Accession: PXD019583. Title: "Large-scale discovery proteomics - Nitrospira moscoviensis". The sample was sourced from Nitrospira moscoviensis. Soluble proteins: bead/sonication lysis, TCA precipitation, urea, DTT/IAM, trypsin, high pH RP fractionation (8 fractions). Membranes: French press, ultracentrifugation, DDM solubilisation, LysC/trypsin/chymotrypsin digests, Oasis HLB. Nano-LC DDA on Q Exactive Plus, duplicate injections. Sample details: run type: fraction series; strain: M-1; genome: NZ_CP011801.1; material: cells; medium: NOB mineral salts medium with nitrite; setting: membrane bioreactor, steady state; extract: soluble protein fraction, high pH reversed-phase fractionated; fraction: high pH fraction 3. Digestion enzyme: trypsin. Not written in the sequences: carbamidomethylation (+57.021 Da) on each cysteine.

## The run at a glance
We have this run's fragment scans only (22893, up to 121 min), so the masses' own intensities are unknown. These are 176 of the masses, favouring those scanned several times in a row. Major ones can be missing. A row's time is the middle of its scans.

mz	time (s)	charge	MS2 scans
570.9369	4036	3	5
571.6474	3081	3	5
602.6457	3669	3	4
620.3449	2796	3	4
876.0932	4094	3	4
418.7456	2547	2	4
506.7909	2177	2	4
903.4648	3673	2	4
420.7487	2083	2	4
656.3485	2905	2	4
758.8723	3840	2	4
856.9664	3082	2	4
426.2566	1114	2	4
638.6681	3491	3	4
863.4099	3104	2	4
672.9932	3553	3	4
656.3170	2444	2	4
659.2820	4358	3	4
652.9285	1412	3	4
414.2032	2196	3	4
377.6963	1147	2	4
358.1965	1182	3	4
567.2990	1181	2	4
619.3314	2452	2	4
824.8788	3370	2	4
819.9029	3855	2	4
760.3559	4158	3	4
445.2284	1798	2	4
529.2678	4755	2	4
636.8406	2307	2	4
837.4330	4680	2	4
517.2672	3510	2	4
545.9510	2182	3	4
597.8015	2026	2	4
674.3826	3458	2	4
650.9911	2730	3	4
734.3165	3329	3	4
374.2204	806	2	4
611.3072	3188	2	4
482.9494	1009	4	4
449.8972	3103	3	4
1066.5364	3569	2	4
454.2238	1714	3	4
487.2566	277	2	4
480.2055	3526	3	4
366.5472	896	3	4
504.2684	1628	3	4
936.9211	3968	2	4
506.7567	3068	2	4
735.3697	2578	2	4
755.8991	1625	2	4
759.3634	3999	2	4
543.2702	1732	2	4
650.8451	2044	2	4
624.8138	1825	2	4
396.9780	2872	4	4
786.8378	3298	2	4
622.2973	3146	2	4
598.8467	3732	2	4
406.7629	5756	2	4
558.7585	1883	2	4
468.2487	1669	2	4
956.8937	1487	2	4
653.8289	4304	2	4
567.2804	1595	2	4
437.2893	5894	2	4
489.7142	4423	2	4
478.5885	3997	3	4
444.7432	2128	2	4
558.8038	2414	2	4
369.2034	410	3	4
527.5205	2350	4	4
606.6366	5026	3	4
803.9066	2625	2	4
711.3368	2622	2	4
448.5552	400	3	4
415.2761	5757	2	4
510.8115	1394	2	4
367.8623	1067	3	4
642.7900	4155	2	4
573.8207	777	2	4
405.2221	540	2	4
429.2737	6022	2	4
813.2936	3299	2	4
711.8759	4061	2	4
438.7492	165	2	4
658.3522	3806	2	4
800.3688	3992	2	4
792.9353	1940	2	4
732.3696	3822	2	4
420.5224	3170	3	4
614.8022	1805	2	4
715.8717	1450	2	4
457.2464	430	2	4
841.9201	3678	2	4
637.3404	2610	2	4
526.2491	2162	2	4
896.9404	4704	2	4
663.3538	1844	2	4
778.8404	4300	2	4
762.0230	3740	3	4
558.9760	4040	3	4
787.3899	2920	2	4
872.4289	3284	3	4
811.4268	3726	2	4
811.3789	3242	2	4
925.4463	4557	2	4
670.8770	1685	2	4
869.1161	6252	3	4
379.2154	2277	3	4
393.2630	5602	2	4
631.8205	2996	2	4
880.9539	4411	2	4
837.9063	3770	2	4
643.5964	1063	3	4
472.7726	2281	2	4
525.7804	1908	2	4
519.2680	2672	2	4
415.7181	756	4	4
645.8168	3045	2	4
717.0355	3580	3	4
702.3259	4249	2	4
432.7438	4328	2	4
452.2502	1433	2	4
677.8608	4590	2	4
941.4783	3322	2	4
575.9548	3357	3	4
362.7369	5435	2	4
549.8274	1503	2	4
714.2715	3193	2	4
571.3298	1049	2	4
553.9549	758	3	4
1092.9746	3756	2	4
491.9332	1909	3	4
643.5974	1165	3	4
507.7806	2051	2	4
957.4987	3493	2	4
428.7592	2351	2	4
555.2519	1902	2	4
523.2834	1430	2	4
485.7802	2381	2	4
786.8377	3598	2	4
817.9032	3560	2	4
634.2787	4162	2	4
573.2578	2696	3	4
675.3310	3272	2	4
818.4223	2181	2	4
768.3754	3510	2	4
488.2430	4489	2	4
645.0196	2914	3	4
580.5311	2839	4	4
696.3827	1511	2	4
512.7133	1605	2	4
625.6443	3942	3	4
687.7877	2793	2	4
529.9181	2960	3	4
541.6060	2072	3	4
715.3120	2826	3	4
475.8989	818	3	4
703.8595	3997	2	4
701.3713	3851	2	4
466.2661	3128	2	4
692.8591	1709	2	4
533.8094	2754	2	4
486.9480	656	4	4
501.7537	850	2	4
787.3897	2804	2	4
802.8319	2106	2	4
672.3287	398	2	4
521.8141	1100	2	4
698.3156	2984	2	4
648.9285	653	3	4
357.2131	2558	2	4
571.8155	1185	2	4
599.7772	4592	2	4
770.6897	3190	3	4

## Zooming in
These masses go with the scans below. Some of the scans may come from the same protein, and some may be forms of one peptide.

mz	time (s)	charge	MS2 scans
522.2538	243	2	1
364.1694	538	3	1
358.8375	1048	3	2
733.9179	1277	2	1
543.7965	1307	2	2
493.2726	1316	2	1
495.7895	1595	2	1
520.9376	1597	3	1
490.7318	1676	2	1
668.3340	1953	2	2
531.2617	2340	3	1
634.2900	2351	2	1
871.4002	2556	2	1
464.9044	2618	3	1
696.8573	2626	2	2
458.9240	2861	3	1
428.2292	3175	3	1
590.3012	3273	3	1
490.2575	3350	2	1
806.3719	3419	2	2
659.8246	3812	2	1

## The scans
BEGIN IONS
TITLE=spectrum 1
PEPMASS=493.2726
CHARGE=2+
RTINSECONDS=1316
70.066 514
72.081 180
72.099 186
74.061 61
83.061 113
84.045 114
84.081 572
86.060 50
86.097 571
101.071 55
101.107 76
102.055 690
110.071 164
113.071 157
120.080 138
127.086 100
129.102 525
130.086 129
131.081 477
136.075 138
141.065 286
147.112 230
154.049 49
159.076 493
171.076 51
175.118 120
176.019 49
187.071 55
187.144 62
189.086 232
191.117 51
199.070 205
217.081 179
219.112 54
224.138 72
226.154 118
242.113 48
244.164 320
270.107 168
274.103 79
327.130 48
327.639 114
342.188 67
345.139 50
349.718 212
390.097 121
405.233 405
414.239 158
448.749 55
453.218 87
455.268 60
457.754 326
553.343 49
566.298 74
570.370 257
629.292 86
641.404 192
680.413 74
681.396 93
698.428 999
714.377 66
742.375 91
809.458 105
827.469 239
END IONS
Peak identities: y1 at 147.112 | y2 at 244.164 | y5 at 570.370 | y6 at 641.404 | y7 at 698.428 | y7²⁺ at 349.718 | y8 at 827.469 | y8²⁺ at 414.239 | y9²⁺ at 457.754 | b2 at 159.076 | b4 at 345.139 | b7 at 629.292 | b8 at 742.375 | y1-H2O at 129.102 | y1-NH3 at 130.086 | y2-H2O at 226.154 | y5-NH3 at 553.343 | y7-NH3 at 681.396 | y8-H2O at 809.458 | y8-H2O²⁺ at 405.233 | y9-H2O²⁺ at 448.749 | b2-H2O at 141.065 | b3-H2O at 270.107 | b4-H2O at 327.130 | a2 at 131.081 | int. EG at 187.071 | int. SE-CO at 189.086 | int. SE-H2O at 199.070 | int. SE at 217.081 | int. SEG at 274.103 | int. GAGR at 342.188 | imm. P at 70.066 | imm. E-H2O at 84.045 | imm. K-NH3 at 84.081 | imm. L/I at 86.097 | imm. K at 101.107 | imm. E at 102.055
Possible sequences:
* ASEGAGRLPK | 0.99
From: Uncharacterized protein (NITMOv2_0568, A0A0K2G824)

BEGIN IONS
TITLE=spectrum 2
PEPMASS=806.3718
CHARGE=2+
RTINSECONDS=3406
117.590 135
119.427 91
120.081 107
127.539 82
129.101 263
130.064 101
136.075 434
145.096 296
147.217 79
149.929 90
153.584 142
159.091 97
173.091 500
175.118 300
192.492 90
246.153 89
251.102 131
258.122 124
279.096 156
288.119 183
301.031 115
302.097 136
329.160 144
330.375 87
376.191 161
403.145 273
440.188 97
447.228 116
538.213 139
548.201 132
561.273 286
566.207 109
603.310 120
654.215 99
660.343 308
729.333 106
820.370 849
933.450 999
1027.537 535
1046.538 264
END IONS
Peak identities: y1 at 175.118 | y3 at 376.191 | y4 at 447.228 | y5 at 561.273 | y6 at 660.343 | y7 at 820.370 | y8 at 933.450 | y9 at 1046.538 | b2 at 173.091 | b3 at 288.119 | b4 at 403.145 | b5 at 566.207 | b5-H2O at 548.201 | a2 at 145.096 | a5 at 538.213 | int. DY-CO at 251.102 | int. DY at 279.096 | int. ADD at 302.097 | imm. Y at 136.075
Possible sequences:
* TADDYLLCVNASNR | 0.99
From: Aminomethyltransferase (gcvT, A0A0K2G6S5)

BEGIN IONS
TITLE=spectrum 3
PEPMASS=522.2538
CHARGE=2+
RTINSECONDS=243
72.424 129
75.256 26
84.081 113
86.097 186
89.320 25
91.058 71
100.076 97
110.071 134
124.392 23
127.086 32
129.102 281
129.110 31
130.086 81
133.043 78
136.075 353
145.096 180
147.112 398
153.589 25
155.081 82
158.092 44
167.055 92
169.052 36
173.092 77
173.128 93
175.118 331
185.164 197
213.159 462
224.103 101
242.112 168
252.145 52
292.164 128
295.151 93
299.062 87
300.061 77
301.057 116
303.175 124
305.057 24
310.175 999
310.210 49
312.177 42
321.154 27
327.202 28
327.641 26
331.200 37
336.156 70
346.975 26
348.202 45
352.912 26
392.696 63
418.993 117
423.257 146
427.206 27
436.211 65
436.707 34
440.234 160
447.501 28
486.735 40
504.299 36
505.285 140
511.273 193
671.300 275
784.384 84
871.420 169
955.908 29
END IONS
Peak identities: y1 at 175.118 | y3 at 303.175 | y4 at 440.234 | y5 at 511.273 | y6 at 671.300 | y6²⁺ at 336.156 | y7 at 784.384 | y7²⁺ at 392.696 | y8 at 871.420 | y8²⁺ at 436.211 | y9²⁺ at 486.735 | b2 at 173.092 | y1-NH3 at 158.092 | y6-NH3²⁺ at 327.641 | y8-H2O²⁺ at 427.206 | b2-H2O at 155.081 | b3-H2O at 242.112 | a2 at 145.096 | imm. L/I at 86.097 | imm. H at 110.071 | imm. C(cam) at 133.043
Possible sequences:
* ATSLCAHGAR | 0.99
From: Formate dehydrogenase, beta subunit (fdsB, A0A0K2GGX0)

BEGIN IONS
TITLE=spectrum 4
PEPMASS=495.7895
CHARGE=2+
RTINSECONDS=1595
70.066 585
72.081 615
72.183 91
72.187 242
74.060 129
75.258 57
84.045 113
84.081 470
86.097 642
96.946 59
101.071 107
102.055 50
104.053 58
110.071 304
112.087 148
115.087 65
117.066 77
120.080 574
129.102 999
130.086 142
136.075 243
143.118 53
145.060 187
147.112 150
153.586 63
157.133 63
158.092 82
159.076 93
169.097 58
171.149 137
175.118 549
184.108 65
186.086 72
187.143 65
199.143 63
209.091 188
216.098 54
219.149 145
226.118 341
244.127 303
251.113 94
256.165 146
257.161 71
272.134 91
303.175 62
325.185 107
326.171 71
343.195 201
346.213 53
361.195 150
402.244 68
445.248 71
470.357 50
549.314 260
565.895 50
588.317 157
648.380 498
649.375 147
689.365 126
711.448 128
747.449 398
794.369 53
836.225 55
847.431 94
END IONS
Peak identities: y1 at 175.118 | y3 at 402.244 | y4 at 549.314 | y5 at 648.380 | y6 at 747.449 | b2 at 244.127 | b3 at 343.195 | y1-NH3 at 158.092 | y2-NH3 at 272.134 | b2-H2O at 226.118 | b3-H2O at 325.185 | b3-NH3 at 326.171 | int. VV-CO at 171.149 | int. VV at 199.143 | int. VVF at 346.213 | imm. V at 72.081 | imm. K-NH3 at 84.081 | imm. L/I at 86.097 | imm. R-NH3 at 112.087 | imm. F at 120.080
Possible sequences:
* DKVVFINR | 0.99
From: Small ribosomal subunit protein uS5 (rpsE, A0A0K2G9K2)

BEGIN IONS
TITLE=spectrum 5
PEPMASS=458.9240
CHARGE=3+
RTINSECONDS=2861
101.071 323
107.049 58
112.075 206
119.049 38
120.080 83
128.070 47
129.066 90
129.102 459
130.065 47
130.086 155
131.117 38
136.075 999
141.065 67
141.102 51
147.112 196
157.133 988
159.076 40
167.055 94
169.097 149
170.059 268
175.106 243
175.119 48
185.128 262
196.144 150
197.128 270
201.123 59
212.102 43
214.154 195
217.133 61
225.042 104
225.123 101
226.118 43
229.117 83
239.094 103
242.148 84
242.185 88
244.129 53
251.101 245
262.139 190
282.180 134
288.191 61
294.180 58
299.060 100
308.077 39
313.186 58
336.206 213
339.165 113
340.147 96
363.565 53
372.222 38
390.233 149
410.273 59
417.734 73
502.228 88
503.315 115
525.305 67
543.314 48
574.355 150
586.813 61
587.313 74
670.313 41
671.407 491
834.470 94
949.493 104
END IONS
Peak identities: y1 at 147.112 | y2 at 262.139 | y3 at 390.233 | y4 at 503.315 | y5 at 574.355 | y6 at 671.407 | y6²⁺ at 336.206 | y7 at 834.470 | y7²⁺ at 417.734 | y8 at 949.493 | b2 at 185.128 | b3 at 313.186 | y1-H2O at 129.102 | y1-NH3 at 130.086 | y2-H2O at 244.129 | y3-H2O at 372.222 | y10-H2O²⁺ at 586.813 | y10-NH3²⁺ at 587.313 | a2 at 157.133 | int. PA-CO at 141.102 | int. PA at 169.097 | int. ID-CO at 201.123 | int. LQ-CO at 214.154 | int. ID at 229.117 | int. LQ at 242.148 | int. LK at 242.185 | int. PAL at 282.180 | int. PALK at 410.273 | imm. Q at 101.071 | imm. Y at 136.075
Possible sequences:
* ALQIDYPALKDK | 0.99
From: YokE-like PH domain-containing protein (NITMOv2_0928, A0A0K2G9U2)

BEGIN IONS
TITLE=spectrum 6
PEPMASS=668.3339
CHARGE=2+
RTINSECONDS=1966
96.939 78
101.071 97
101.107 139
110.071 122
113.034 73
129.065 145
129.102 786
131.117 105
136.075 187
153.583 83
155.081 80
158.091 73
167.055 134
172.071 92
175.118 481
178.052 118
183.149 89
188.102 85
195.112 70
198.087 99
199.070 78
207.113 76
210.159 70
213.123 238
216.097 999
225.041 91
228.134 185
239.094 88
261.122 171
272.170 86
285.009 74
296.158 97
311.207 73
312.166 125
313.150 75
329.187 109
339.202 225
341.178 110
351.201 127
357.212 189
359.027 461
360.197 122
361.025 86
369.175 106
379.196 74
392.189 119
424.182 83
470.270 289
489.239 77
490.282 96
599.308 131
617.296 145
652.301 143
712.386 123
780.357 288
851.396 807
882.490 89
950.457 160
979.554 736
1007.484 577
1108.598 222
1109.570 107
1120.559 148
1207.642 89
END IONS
Peak identities: y1 at 175.118 | y3 at 360.197 | y4 at 489.239 | y5 at 617.296 | y6 at 780.357 | y7 at 851.396 | y8 at 950.457 | y9 at 1007.484 | y10 at 1120.559 | b2 at 216.097 | y1-NH3 at 158.091 | b2-H2O at 198.087 | b2-NH3 at 199.070 | b4-NH3 at 369.175 | a2 at 188.102 | int. GVA at 228.134 | imm. Q at 101.071 | imm. Y at 136.075
Possible sequences:
* TNLGVAYQEQGR | 0.99
From: Uncharacterized protein (NITMOv2_4861, A0A0K2GK44)
Probably co-isolated: KVEPGLLEPTPR (2+, m/z 668.38): y2 at 272.170 | b3 at 357.212 | y4 at 470.270 | y5 at 599.308 | y9 at 979.554 | y10 at 1108.598

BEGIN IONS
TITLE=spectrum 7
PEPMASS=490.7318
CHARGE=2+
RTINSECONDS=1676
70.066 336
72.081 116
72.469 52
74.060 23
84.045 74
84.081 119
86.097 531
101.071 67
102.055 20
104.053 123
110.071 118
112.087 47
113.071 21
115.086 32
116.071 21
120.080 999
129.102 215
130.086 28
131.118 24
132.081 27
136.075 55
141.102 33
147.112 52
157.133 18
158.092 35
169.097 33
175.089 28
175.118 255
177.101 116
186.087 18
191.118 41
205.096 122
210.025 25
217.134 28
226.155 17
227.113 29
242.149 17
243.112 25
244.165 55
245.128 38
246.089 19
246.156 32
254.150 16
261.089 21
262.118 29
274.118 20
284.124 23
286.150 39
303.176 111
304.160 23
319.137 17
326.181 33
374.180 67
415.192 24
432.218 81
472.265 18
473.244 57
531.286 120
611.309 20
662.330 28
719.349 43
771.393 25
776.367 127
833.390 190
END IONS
Peak identities: y1 at 175.118 | y2 at 246.156 | y3 at 303.176 | y4 at 432.218 | y5 at 531.286 | y6 at 662.330 | y7 at 719.349 | y8 at 776.367 | y9 at 833.390 | b2 at 205.096 | b3 at 262.118 | b4 at 319.137 | y1-NH3 at 158.092 | y3-NH3 at 286.150 | y4-NH3 at 415.192 | a2 at 177.101 | int. GGM at 246.089 | imm. V at 72.081 | imm. E-H2O at 84.045 | imm. E at 102.055 | imm. M at 104.053 | imm. R-NH3 at 112.087 | imm. F at 120.080
Possible sequences:
* FGGGMVEGAR | 0.99
From: Formate dehydrogenase, beta subunit (fdsB, A0A0K2GGX0)

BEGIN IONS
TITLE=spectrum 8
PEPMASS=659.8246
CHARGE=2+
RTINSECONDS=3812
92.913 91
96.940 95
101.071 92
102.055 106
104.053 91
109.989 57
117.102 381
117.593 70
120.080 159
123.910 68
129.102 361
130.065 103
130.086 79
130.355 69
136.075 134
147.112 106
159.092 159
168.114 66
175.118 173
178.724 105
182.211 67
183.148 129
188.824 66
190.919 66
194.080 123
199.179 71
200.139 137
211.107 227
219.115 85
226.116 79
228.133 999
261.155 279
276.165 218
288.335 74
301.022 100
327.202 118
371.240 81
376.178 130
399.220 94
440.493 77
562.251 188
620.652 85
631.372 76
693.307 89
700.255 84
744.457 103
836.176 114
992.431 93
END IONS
Peak identities: y1 at 147.112 | y2 at 261.155 | y3 at 376.178 | y5 at 693.307 | b2 at 228.133 | b3 at 327.202 | y1-H2O at 129.102 | y1-NH3 at 130.086 | b2-NH3 at 211.107 | a2 at 200.139 | int. VIDA at 399.220 | imm. Q at 101.071 | imm. M at 104.053 | imm. W at 159.092
Possible sequences:
* VQVIDAMWDNK | 0.99
From: YokE-like PH domain-containing protein (NITMOv2_0928, A0A0K2G9U2)

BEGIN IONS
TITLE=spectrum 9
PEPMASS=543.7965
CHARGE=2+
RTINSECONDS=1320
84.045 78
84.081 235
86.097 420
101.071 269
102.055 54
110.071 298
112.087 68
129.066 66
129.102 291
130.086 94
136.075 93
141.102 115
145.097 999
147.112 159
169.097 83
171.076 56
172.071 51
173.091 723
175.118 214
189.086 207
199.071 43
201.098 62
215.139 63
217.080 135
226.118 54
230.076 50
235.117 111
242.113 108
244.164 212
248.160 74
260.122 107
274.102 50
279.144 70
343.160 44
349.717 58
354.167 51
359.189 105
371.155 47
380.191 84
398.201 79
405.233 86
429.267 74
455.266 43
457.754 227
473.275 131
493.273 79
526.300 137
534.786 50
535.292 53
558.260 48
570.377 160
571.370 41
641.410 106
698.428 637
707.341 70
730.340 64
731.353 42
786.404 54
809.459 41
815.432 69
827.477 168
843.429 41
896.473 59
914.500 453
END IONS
Against scan 1, this peptide measures about 101.05 Da heavier. Shared peaks include that scan's y1, y2, y6, y7, y7²⁺, y8 and y9²⁺. Shifted by that mass: scan 1's b2 to 260.122 (b3 here), b7 to 730.340 (b8 here), b8 to 843.429 (b9 here).
Peak identities: y1 at 147.112 | y2 at 244.164 | y6 at 641.410 | y7 at 698.428 | y7²⁺ at 349.717 | y8 at 827.477 | y9 at 914.500 | y9²⁺ at 457.754 | y10²⁺ at 493.273 | b2 at 173.091 | b3 at 260.122 | b8 at 730.340 | b9 at 843.429 | y1-H2O at 129.102 | y1-NH3 at 130.086 | y8-H2O at 809.459 | y8-H2O²⁺ at 405.233 | b3-H2O at 242.113 | b4-H2O at 371.155 | a2 at 145.097 | a9 at 815.432 | precursor-H2O²⁺ at 534.786 | int. GA-CO at 101.071 | int. GA at 129.066 | int. SE-CO at 189.086 | int. SE-H2O at 199.071 | int. SE at 217.080 | int. SEG at 274.102 | imm. E-H2O at 84.045 | imm. K-NH3 at 84.081 | imm. L/I at 86.097 | imm. E at 102.055 | imm. R-NH3 at 112.087 | precursor-H2O²⁺ isotope at 535.292
Possible sequences:
* TASEGAGRLPK | 0.99
From: Uncharacterized protein (NITMOv2_0568, A0A0K2G824)

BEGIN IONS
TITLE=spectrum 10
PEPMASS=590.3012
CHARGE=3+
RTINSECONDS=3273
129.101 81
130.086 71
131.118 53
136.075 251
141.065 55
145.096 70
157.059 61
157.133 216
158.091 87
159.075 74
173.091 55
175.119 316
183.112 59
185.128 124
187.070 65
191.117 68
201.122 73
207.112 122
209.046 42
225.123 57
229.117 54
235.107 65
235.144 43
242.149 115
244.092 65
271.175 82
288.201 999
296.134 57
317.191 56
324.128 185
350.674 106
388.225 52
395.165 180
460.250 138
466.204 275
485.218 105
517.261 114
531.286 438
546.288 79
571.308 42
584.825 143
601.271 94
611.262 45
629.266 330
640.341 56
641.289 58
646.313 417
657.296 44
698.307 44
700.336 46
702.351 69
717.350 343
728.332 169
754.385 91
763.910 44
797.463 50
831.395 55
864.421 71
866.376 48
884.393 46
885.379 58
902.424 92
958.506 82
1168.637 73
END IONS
Peak identities: y1 at 175.119 | y3 at 317.191 | y4 at 388.225 | y7 at 702.351 | y8 at 831.395 | y9 at 902.424 | b6 at 641.289 | b7 at 754.385 | y1-NH3 at 158.091
Possible sequences:
* SRDPQGILAEAQDAAAR | 0.90
From: tRNA-2-methylthio-N(6)-dimethylallyladenosine synthase (miaB, A0A0K2GCN9)
Probably co-isolated: ADHAAYVSSFADAGDLR (3+, m/z 589.27): b2 at 187.070 | y2 at 288.201 | b3 at 324.128 | b4 at 395.165 | y4 at 460.250 | b5 at 466.204 | y5 at 531.286 | b6 at 629.266 | y6 at 646.313 | y7 at 717.350 | b7 at 728.332 | y8 at 864.421

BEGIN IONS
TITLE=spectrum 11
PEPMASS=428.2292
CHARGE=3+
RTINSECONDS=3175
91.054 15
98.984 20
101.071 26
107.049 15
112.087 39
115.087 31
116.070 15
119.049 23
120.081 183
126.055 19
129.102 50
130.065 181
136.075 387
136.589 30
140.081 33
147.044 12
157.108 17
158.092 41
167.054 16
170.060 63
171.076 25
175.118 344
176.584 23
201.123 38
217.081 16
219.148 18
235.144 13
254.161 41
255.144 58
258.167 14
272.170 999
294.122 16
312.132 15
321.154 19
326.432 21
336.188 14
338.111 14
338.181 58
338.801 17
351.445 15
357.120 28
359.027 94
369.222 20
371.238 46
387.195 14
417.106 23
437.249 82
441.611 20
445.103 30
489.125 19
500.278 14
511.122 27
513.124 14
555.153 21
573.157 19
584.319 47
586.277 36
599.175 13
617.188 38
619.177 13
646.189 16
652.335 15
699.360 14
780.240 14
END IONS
Peak identities: y1 at 175.118 | y2 at 338.181 | y3 at 437.249 | y4 at 584.319 | b6 at 586.277 | b7 at 699.360 | y1-H2O at 157.108 | y1-NH3 at 158.092 | y2-NH3 at 321.154 | imm. R-NH3 at 112.087 | imm. F at 120.081 | imm. Y at 136.075
Possible sequences:
* GGIKDDIFVYR | 0.99
From: Aminomethyltransferase (gcvT, A0A0K2G6S5)

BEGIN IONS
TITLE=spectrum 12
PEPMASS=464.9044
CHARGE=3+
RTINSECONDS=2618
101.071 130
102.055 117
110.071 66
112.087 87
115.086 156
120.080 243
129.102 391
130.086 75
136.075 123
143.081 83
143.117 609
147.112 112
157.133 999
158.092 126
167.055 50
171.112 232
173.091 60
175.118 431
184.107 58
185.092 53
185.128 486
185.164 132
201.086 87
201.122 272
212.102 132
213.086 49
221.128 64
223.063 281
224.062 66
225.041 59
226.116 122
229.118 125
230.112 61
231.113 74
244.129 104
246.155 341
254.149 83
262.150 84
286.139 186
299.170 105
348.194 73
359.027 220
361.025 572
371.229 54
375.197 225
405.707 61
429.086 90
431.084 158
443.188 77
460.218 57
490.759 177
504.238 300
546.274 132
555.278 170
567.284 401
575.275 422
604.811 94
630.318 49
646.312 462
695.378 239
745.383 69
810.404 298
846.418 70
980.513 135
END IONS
Peak identities: y1 at 175.118 | y2 at 246.155 | y3 at 375.197 | y4 at 504.238 | y5 at 575.275 | y6 at 646.312 | y7 at 745.383 | b2 at 171.112 | b3 at 299.170 | y1-NH3 at 158.092 | b6-H2O at 630.318 | a2 at 143.117 | imm. Q at 101.071 | imm. E at 102.055 | imm. R-NH3 at 112.087 | imm. F at 120.080
Possible sequences:
* AVQTFTVAAEEAR | 0.90
From: NAD-dependent aldehyde dehydrogenase (NITMOv2_4299, A0A0K2GIB6)

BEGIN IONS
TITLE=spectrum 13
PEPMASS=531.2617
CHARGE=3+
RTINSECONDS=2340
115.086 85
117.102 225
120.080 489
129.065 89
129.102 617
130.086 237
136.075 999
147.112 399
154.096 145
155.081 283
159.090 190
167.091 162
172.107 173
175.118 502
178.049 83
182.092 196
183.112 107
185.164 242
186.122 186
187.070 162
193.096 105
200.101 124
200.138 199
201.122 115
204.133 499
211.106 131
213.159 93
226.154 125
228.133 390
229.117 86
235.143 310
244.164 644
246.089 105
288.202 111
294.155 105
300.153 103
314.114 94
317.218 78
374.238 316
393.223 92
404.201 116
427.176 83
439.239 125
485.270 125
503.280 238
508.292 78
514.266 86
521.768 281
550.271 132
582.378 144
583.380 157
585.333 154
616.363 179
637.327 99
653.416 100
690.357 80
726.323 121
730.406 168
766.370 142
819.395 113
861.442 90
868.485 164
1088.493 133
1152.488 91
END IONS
Peak identities: y1 at 147.112 | y6 at 819.395 | y9 at 1152.488 | b2 at 228.133 | y1-H2O at 129.102 | y1-NH3 at 130.086 | b2-NH3 at 211.106 | a2 at 200.138 | imm. W at 159.090
Possible sequences:
* VQVIDAM[Oxidation]WDNKEK | 0.90
From: YokE-like PH domain-containing protein (NITMOv2_0928, A0A0K2G9U2)

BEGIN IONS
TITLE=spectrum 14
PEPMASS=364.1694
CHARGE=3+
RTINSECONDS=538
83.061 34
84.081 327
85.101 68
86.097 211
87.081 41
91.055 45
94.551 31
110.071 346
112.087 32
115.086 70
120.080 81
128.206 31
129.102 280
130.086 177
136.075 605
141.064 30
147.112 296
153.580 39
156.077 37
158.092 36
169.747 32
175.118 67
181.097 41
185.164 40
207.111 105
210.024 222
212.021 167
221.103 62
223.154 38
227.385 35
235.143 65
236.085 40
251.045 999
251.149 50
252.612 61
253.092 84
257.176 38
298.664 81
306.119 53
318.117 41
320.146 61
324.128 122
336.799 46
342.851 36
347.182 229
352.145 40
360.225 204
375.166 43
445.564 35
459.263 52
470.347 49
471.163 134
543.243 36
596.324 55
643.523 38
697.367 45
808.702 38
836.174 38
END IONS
Peak identities: y1 at 147.112 | y4 at 360.225 | b3 at 324.128 | b4 at 471.163 | b4²⁺ at 236.085 | y1-H2O at 129.102 | y1-NH3 at 130.086 | b3-H2O at 306.119 | int. PYGG at 375.166 | imm. K-NH3 at 84.081 | imm. H at 110.071 | imm. Y at 136.075
Possible sequences:
* ADHM[Oxidation]PYGGVK | 0.90
From: NAD-dependent aldehyde dehydrogenase (NITMOv2_4299, A0A0K2GIB6)

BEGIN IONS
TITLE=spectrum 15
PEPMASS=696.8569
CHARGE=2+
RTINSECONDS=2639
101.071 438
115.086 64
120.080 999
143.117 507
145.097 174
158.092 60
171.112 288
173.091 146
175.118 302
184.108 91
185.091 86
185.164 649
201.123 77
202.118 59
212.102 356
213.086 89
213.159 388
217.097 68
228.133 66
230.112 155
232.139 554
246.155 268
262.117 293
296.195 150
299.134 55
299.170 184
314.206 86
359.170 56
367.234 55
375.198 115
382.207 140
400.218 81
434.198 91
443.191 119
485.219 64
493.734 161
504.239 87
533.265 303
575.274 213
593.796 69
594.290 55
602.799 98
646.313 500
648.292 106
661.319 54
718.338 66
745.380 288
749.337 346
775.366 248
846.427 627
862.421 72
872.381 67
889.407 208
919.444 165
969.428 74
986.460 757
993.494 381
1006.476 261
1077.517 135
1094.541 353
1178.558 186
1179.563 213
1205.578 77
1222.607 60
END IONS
The same neutral mass as scan 12, in a different charge state and at about the same time. Shared peaks include scan 12's b3, y1, y2, y3, y4, y5, y6 and y7.
Peak identities: y1 at 175.118 | y2 at 246.155 | y3 at 375.198 | y4 at 504.239 | y5 at 575.274 | y6 at 646.313 | y7 at 745.380 | y8 at 846.427 | y9 at 993.494 | y10 at 1094.541 | y11 at 1222.607 | b2 at 171.112 | b3 at 299.170 | b4 at 400.218 | y1-NH3 at 158.092 | y10-NH3 at 1077.517 | y11-NH3 at 1205.578 | y11-H2O²⁺ at 602.799 | b4-H2O at 382.207 | a2 at 143.117 | int. TV at 201.123 | int. QT-CO at 202.118 | int. QT-H2O at 212.102 | int. VQ at 228.133 | int. QT at 230.112 | imm. Q at 101.071 | imm. F at 120.080
Possible sequences:
* AVQTFTVAAEEAR | 0.99
From: NAD-dependent aldehyde dehydrogenase (NITMOv2_4299, A0A0K2GIB6)
Probably co-isolated: LVTASGITDVSDGR (2+, m/z 695.86): b2 at 213.159 | y2 at 232.139 | b3 at 314.206 | y4 at 434.198 | y5 at 533.265 | y6 at 648.292 | y7 at 749.337 | y8 at 862.421 | y9 at 919.444 | y10 at 1006.476 | y12 at 1178.558

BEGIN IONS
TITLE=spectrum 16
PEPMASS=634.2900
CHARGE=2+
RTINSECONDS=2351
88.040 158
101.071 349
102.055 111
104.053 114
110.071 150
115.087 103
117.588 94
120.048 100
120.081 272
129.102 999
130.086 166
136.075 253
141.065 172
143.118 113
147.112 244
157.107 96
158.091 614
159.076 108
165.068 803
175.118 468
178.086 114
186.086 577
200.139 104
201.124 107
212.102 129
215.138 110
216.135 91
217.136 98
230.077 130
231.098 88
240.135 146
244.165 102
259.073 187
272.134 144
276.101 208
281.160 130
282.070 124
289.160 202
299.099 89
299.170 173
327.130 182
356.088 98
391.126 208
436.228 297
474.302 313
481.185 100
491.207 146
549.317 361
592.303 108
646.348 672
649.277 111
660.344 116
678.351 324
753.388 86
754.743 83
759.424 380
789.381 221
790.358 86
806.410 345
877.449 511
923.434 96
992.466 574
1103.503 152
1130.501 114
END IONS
Peak identities: y1 at 175.118 | y2 at 289.160 | y3 at 436.228 | y4 at 549.317 | y5 at 678.351 | y6 at 806.410 | y7 at 877.449 | y8 at 992.466 | b2 at 276.101 | b3 at 391.126 | y1-H2O at 157.107 | y1-NH3 at 158.091 | y2-NH3 at 272.134 | y5-H2O at 660.344 | y6-NH3 at 789.381 | y9-NH3 at 1103.503 | b2-CH4SO at 212.102 | b2-NH3 at 259.073 | b3-CH4SO at 327.130 | a1 at 120.048 | imm. D at 88.040 | imm. Q at 101.071 | imm. E at 102.055 | imm. M at 104.053 | imm. F at 120.081
Possible sequences:
* M[Oxidation]QDAQELFNR | 0.99
From: Uncharacterized protein (NITMOv2_4861, A0A0K2GK44)

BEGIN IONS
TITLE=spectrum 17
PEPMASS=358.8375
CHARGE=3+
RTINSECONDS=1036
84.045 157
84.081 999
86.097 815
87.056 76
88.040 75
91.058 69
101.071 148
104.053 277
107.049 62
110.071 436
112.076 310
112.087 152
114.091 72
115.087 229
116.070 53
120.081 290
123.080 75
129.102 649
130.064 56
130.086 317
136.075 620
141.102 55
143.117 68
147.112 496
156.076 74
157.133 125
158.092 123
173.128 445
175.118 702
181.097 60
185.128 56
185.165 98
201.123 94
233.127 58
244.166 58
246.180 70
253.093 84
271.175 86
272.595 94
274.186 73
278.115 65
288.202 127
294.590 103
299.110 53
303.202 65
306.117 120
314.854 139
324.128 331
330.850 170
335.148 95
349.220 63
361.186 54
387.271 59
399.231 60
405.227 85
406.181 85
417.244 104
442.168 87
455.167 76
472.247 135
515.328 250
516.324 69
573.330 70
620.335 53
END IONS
Relative to scan 14, this peptide measures about 16.00 Da lighter. Shared peaks include that scan's b3 and y1. Moved by the same mass: scan 14's b4 to 455.167.
Peak identities: y1 at 147.112 | y2 at 246.180 | y3 at 303.202 | y6 at 620.335 | b3 at 324.128 | b4 at 455.167 | y1-H2O at 129.102 | y1-NH3 at 130.086 | b3-H2O at 306.117 | imm. K-NH3 at 84.081 | imm. D at 88.040 | imm. M at 104.053 | imm. H at 110.071 | imm. Y at 136.075
Possible sequences:
* ADHMPYGGVK | 0.99
From: NAD-dependent aldehyde dehydrogenase (NITMOv2_4299, A0A0K2GIB6)

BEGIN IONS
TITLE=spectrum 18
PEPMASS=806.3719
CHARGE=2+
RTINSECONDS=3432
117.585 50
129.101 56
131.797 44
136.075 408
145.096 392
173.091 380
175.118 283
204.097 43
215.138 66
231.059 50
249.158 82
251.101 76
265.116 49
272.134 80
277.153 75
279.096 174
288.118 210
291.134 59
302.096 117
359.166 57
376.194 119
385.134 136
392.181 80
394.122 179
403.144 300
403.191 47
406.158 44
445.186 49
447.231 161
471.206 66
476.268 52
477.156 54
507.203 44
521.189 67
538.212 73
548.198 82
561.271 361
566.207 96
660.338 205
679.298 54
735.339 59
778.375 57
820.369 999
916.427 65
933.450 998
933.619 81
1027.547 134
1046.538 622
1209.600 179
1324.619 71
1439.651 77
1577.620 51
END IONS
Same precursor as scan 2 and at about the same time. Shared peaks include scan 2's y1, y3, y4, y5, y6, y7, y8 and y9.
Peak identities: y1 at 175.118 | y3 at 376.194 | y4 at 447.231 | y5 at 561.271 | y6 at 660.338 | y7 at 820.369 | y8 at 933.450 | y9 at 1046.538 | y10 at 1209.600 | y11 at 1324.619 | y12 at 1439.651 | b2 at 173.091 | b3 at 288.118 | b4 at 403.144 | b5 at 566.207 | b6 at 679.298 | y2-NH3 at 272.134 | y3-NH3 at 359.166 | y8-NH3 at 916.427 | b4-H2O at 385.134 | b5-H2O at 548.198 | a2 at 145.096 | a5 at 538.212 | int. DD at 231.059 | int. YL-CO at 249.158 | int. DY-CO at 251.101 | int. YL at 277.153 | int. DY at 279.096 | int. ADD at 302.096 | int. DYL at 392.181 | int. DDY at 394.122 | int. CVNA at 445.186 | int. DDYL at 507.203 | imm. Y at 136.075
Possible sequences:
* TADDYLLCVNASNR | 0.99
From: Aminomethyltransferase (gcvT, A0A0K2G6S5)

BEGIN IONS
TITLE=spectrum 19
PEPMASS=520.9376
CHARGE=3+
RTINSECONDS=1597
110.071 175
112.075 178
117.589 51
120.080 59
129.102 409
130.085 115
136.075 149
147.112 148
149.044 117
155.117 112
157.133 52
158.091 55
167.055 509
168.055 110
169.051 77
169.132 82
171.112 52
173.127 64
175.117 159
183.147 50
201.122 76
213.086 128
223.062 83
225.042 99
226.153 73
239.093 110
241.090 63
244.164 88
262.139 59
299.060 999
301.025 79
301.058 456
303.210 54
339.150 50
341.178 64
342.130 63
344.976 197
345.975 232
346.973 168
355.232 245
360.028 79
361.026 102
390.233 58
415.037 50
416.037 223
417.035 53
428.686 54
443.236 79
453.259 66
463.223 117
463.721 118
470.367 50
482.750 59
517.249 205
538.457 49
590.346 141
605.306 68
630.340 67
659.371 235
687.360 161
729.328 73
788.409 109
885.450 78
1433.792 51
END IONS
Peak identities: y1 at 147.112 | y2 at 262.139 | y3 at 390.233 | y5 at 590.346 | b4 at 517.249 | b6 at 729.328 | y1-H2O at 129.102 | y1-NH3 at 130.085
Possible sequences:
* M[Oxidation]RVNPDELSLKDK | 0.90
From: Small ribosomal subunit protein uS5 (rpsE, A0A0K2G9K2)

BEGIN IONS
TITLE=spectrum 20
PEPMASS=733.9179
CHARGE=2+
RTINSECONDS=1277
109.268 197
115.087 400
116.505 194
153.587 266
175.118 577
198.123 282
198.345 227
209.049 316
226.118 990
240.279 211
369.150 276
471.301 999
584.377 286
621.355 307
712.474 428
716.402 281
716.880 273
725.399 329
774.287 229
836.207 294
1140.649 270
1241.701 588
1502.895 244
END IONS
Peak identities: none
Possible sequences: unassigned

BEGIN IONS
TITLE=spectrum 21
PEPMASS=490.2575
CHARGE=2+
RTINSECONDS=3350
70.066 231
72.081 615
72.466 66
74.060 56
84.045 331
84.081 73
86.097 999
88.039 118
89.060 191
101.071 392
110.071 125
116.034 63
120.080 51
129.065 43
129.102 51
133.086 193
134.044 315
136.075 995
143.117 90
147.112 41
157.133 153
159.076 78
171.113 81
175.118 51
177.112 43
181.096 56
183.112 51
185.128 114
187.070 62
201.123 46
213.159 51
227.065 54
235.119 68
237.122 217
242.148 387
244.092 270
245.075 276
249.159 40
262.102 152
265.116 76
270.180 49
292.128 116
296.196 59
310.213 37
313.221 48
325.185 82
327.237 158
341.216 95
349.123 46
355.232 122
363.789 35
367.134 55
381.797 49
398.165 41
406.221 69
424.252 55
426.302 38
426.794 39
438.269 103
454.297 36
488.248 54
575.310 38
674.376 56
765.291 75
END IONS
Peak identities: y1 at 134.044 | y2 at 262.102 | b2 at 185.128 | b3 at 242.148 | b4 at 355.232 | b5 at 454.297 | y1-H2O at 116.034 | y2-H2O at 244.092 | y2-NH3 at 245.075 | a2 at 157.133 | a4 at 327.237 | a5 at 426.302 | int. AG at 129.065 | int. GL-CO at 143.117 | int. GL at 171.113 | int. VT-H2O at 183.112 | int. VT at 201.123 | int. LV at 213.159 | int. TY-CO at 237.122 | int. TY at 265.116 | int. GLV at 270.180 | int. YQ at 292.128 | int. AGLV at 341.216 | imm. V at 72.081 | imm. T at 74.060 | imm. Q-NH3 at 84.045 | imm. L/I at 86.097 | imm. D at 88.039 | imm. Q at 101.071 | imm. Y at 136.075
Possible sequences:
* LAGLVTYQD | 0.99
From: Nitrate ABC transporter, integral membrane subunit (Modular protein) (nrtB, A0A0K2G9T2)

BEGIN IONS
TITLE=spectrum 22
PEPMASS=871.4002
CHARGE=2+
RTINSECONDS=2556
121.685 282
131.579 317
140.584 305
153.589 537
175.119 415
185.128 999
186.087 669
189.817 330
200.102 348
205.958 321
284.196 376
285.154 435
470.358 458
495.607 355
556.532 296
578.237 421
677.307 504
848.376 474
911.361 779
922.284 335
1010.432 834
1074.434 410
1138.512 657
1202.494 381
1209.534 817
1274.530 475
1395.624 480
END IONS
Peak identities: y1 at 175.119 | y4 at 578.237 | y5 at 677.307 | y7 at 911.361 | y8 at 1074.434 | y9 at 1202.494 | b2 at 185.128 | b3 at 284.196 | y8-CH4SO at 1010.432 | y10-CH4SO at 1209.534 | int. VGQ at 285.154
Possible sequences:
* LAVGQAQYSM[Oxidation]VCNER | 0.99
From: Aminomethyltransferase (gcvT, A0A0K2G6S5)

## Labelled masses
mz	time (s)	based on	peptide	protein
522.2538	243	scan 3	ATSLCAHGAR	fdsB
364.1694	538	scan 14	ADHM[Oxidation]PYGGVK	NAD-dependent aldehyde dehydrogenase (A0A0K2GIB6)
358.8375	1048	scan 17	ADHMPYGGVK	NAD-dependent aldehyde dehydrogenase (A0A0K2GIB6)
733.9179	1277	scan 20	unlabelled	-
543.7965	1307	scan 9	TASEGAGRLPK	Uncharacterized protein (A0A0K2G824)
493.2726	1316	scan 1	ASEGAGRLPK	Uncharacterized protein (A0A0K2G824)
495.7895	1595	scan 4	DKVVFINR	rpsE
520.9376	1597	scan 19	M[Oxidation]RVNPDELSLKDK	rpsE
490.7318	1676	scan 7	FGGGMVEGAR	fdsB
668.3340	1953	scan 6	TNLGVAYQEQGR	Uncharacterized protein (A0A0K2GK44)
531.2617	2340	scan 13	VQVIDAM[Oxidation]WDNKEK	YokE-like PH domain-containing protein (A0A0K2G9U2)
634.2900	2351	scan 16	M[Oxidation]QDAQELFNR	Uncharacterized protein (A0A0K2GK44)
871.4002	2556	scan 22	LAVGQAQYSM[Oxidation]VCNER	gcvT
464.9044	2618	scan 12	AVQTFTVAAEEAR	NAD-dependent aldehyde dehydrogenase (A0A0K2GIB6)
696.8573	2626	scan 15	AVQTFTVAAEEAR	NAD-dependent aldehyde dehydrogenase (A0A0K2GIB6)
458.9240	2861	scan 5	ALQIDYPALKDK	YokE-like PH domain-containing protein (A0A0K2G9U2)
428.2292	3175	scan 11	GGIKDDIFVYR	gcvT
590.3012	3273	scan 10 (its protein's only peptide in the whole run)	SRDPQGILAEAQDAAAR	miaB (rests on one peptide)
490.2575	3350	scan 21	LAGLVTYQD	nrtB
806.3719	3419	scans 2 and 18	TADDYLLCVNASNR	gcvT
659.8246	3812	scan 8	VQVIDAMWDNK	YokE-like PH domain-containing protein (A0A0K2G9U2)

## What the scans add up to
- Scans 1 and 9: 2 peptides of Uncharacterized protein (NITMOv2_0568, A0A0K2G824). These scans cover residues 87-97 of its 122 residues.
- Scans 2, 11, 18 and 22: 3 peptides of Aminomethyltransferase (gcvT, A0A0K2G6S5). These scans cover residues 76-101 and 103-116 of its 367 residues.
- Scans 3 and 7: 2 peptides of Formate dehydrogenase, beta subunit (fdsB, A0A0K2GGX0). These scans cover residues 376-385 and 492-501 of its 528 residues.
- Scans 4 and 19: 2 peptides of Small ribosomal subunit protein uS5 (rpsE, A0A0K2G9K2). These scans cover residues 1-19 of its 169 residues.
- Scans 5, 8 and 13: 3 peptides of YokE-like PH domain-containing protein (NITMOv2_0928, A0A0K2G9U2). These scans cover residues 28-39 and 102-114 of its 160 residues.
- Scans 6 and 16: 2 peptides of Uncharacterized protein (NITMOv2_4861, A0A0K2GK44). These scans cover residues 168-179 and 282-291 of its 351 residues.
- Scans 12, 14, 15 and 17: 2 peptides of NAD-dependent aldehyde dehydrogenase (NITMOv2_4299, A0A0K2GIB6). These scans cover residues 104-116 and 438-447 of its 480 residues.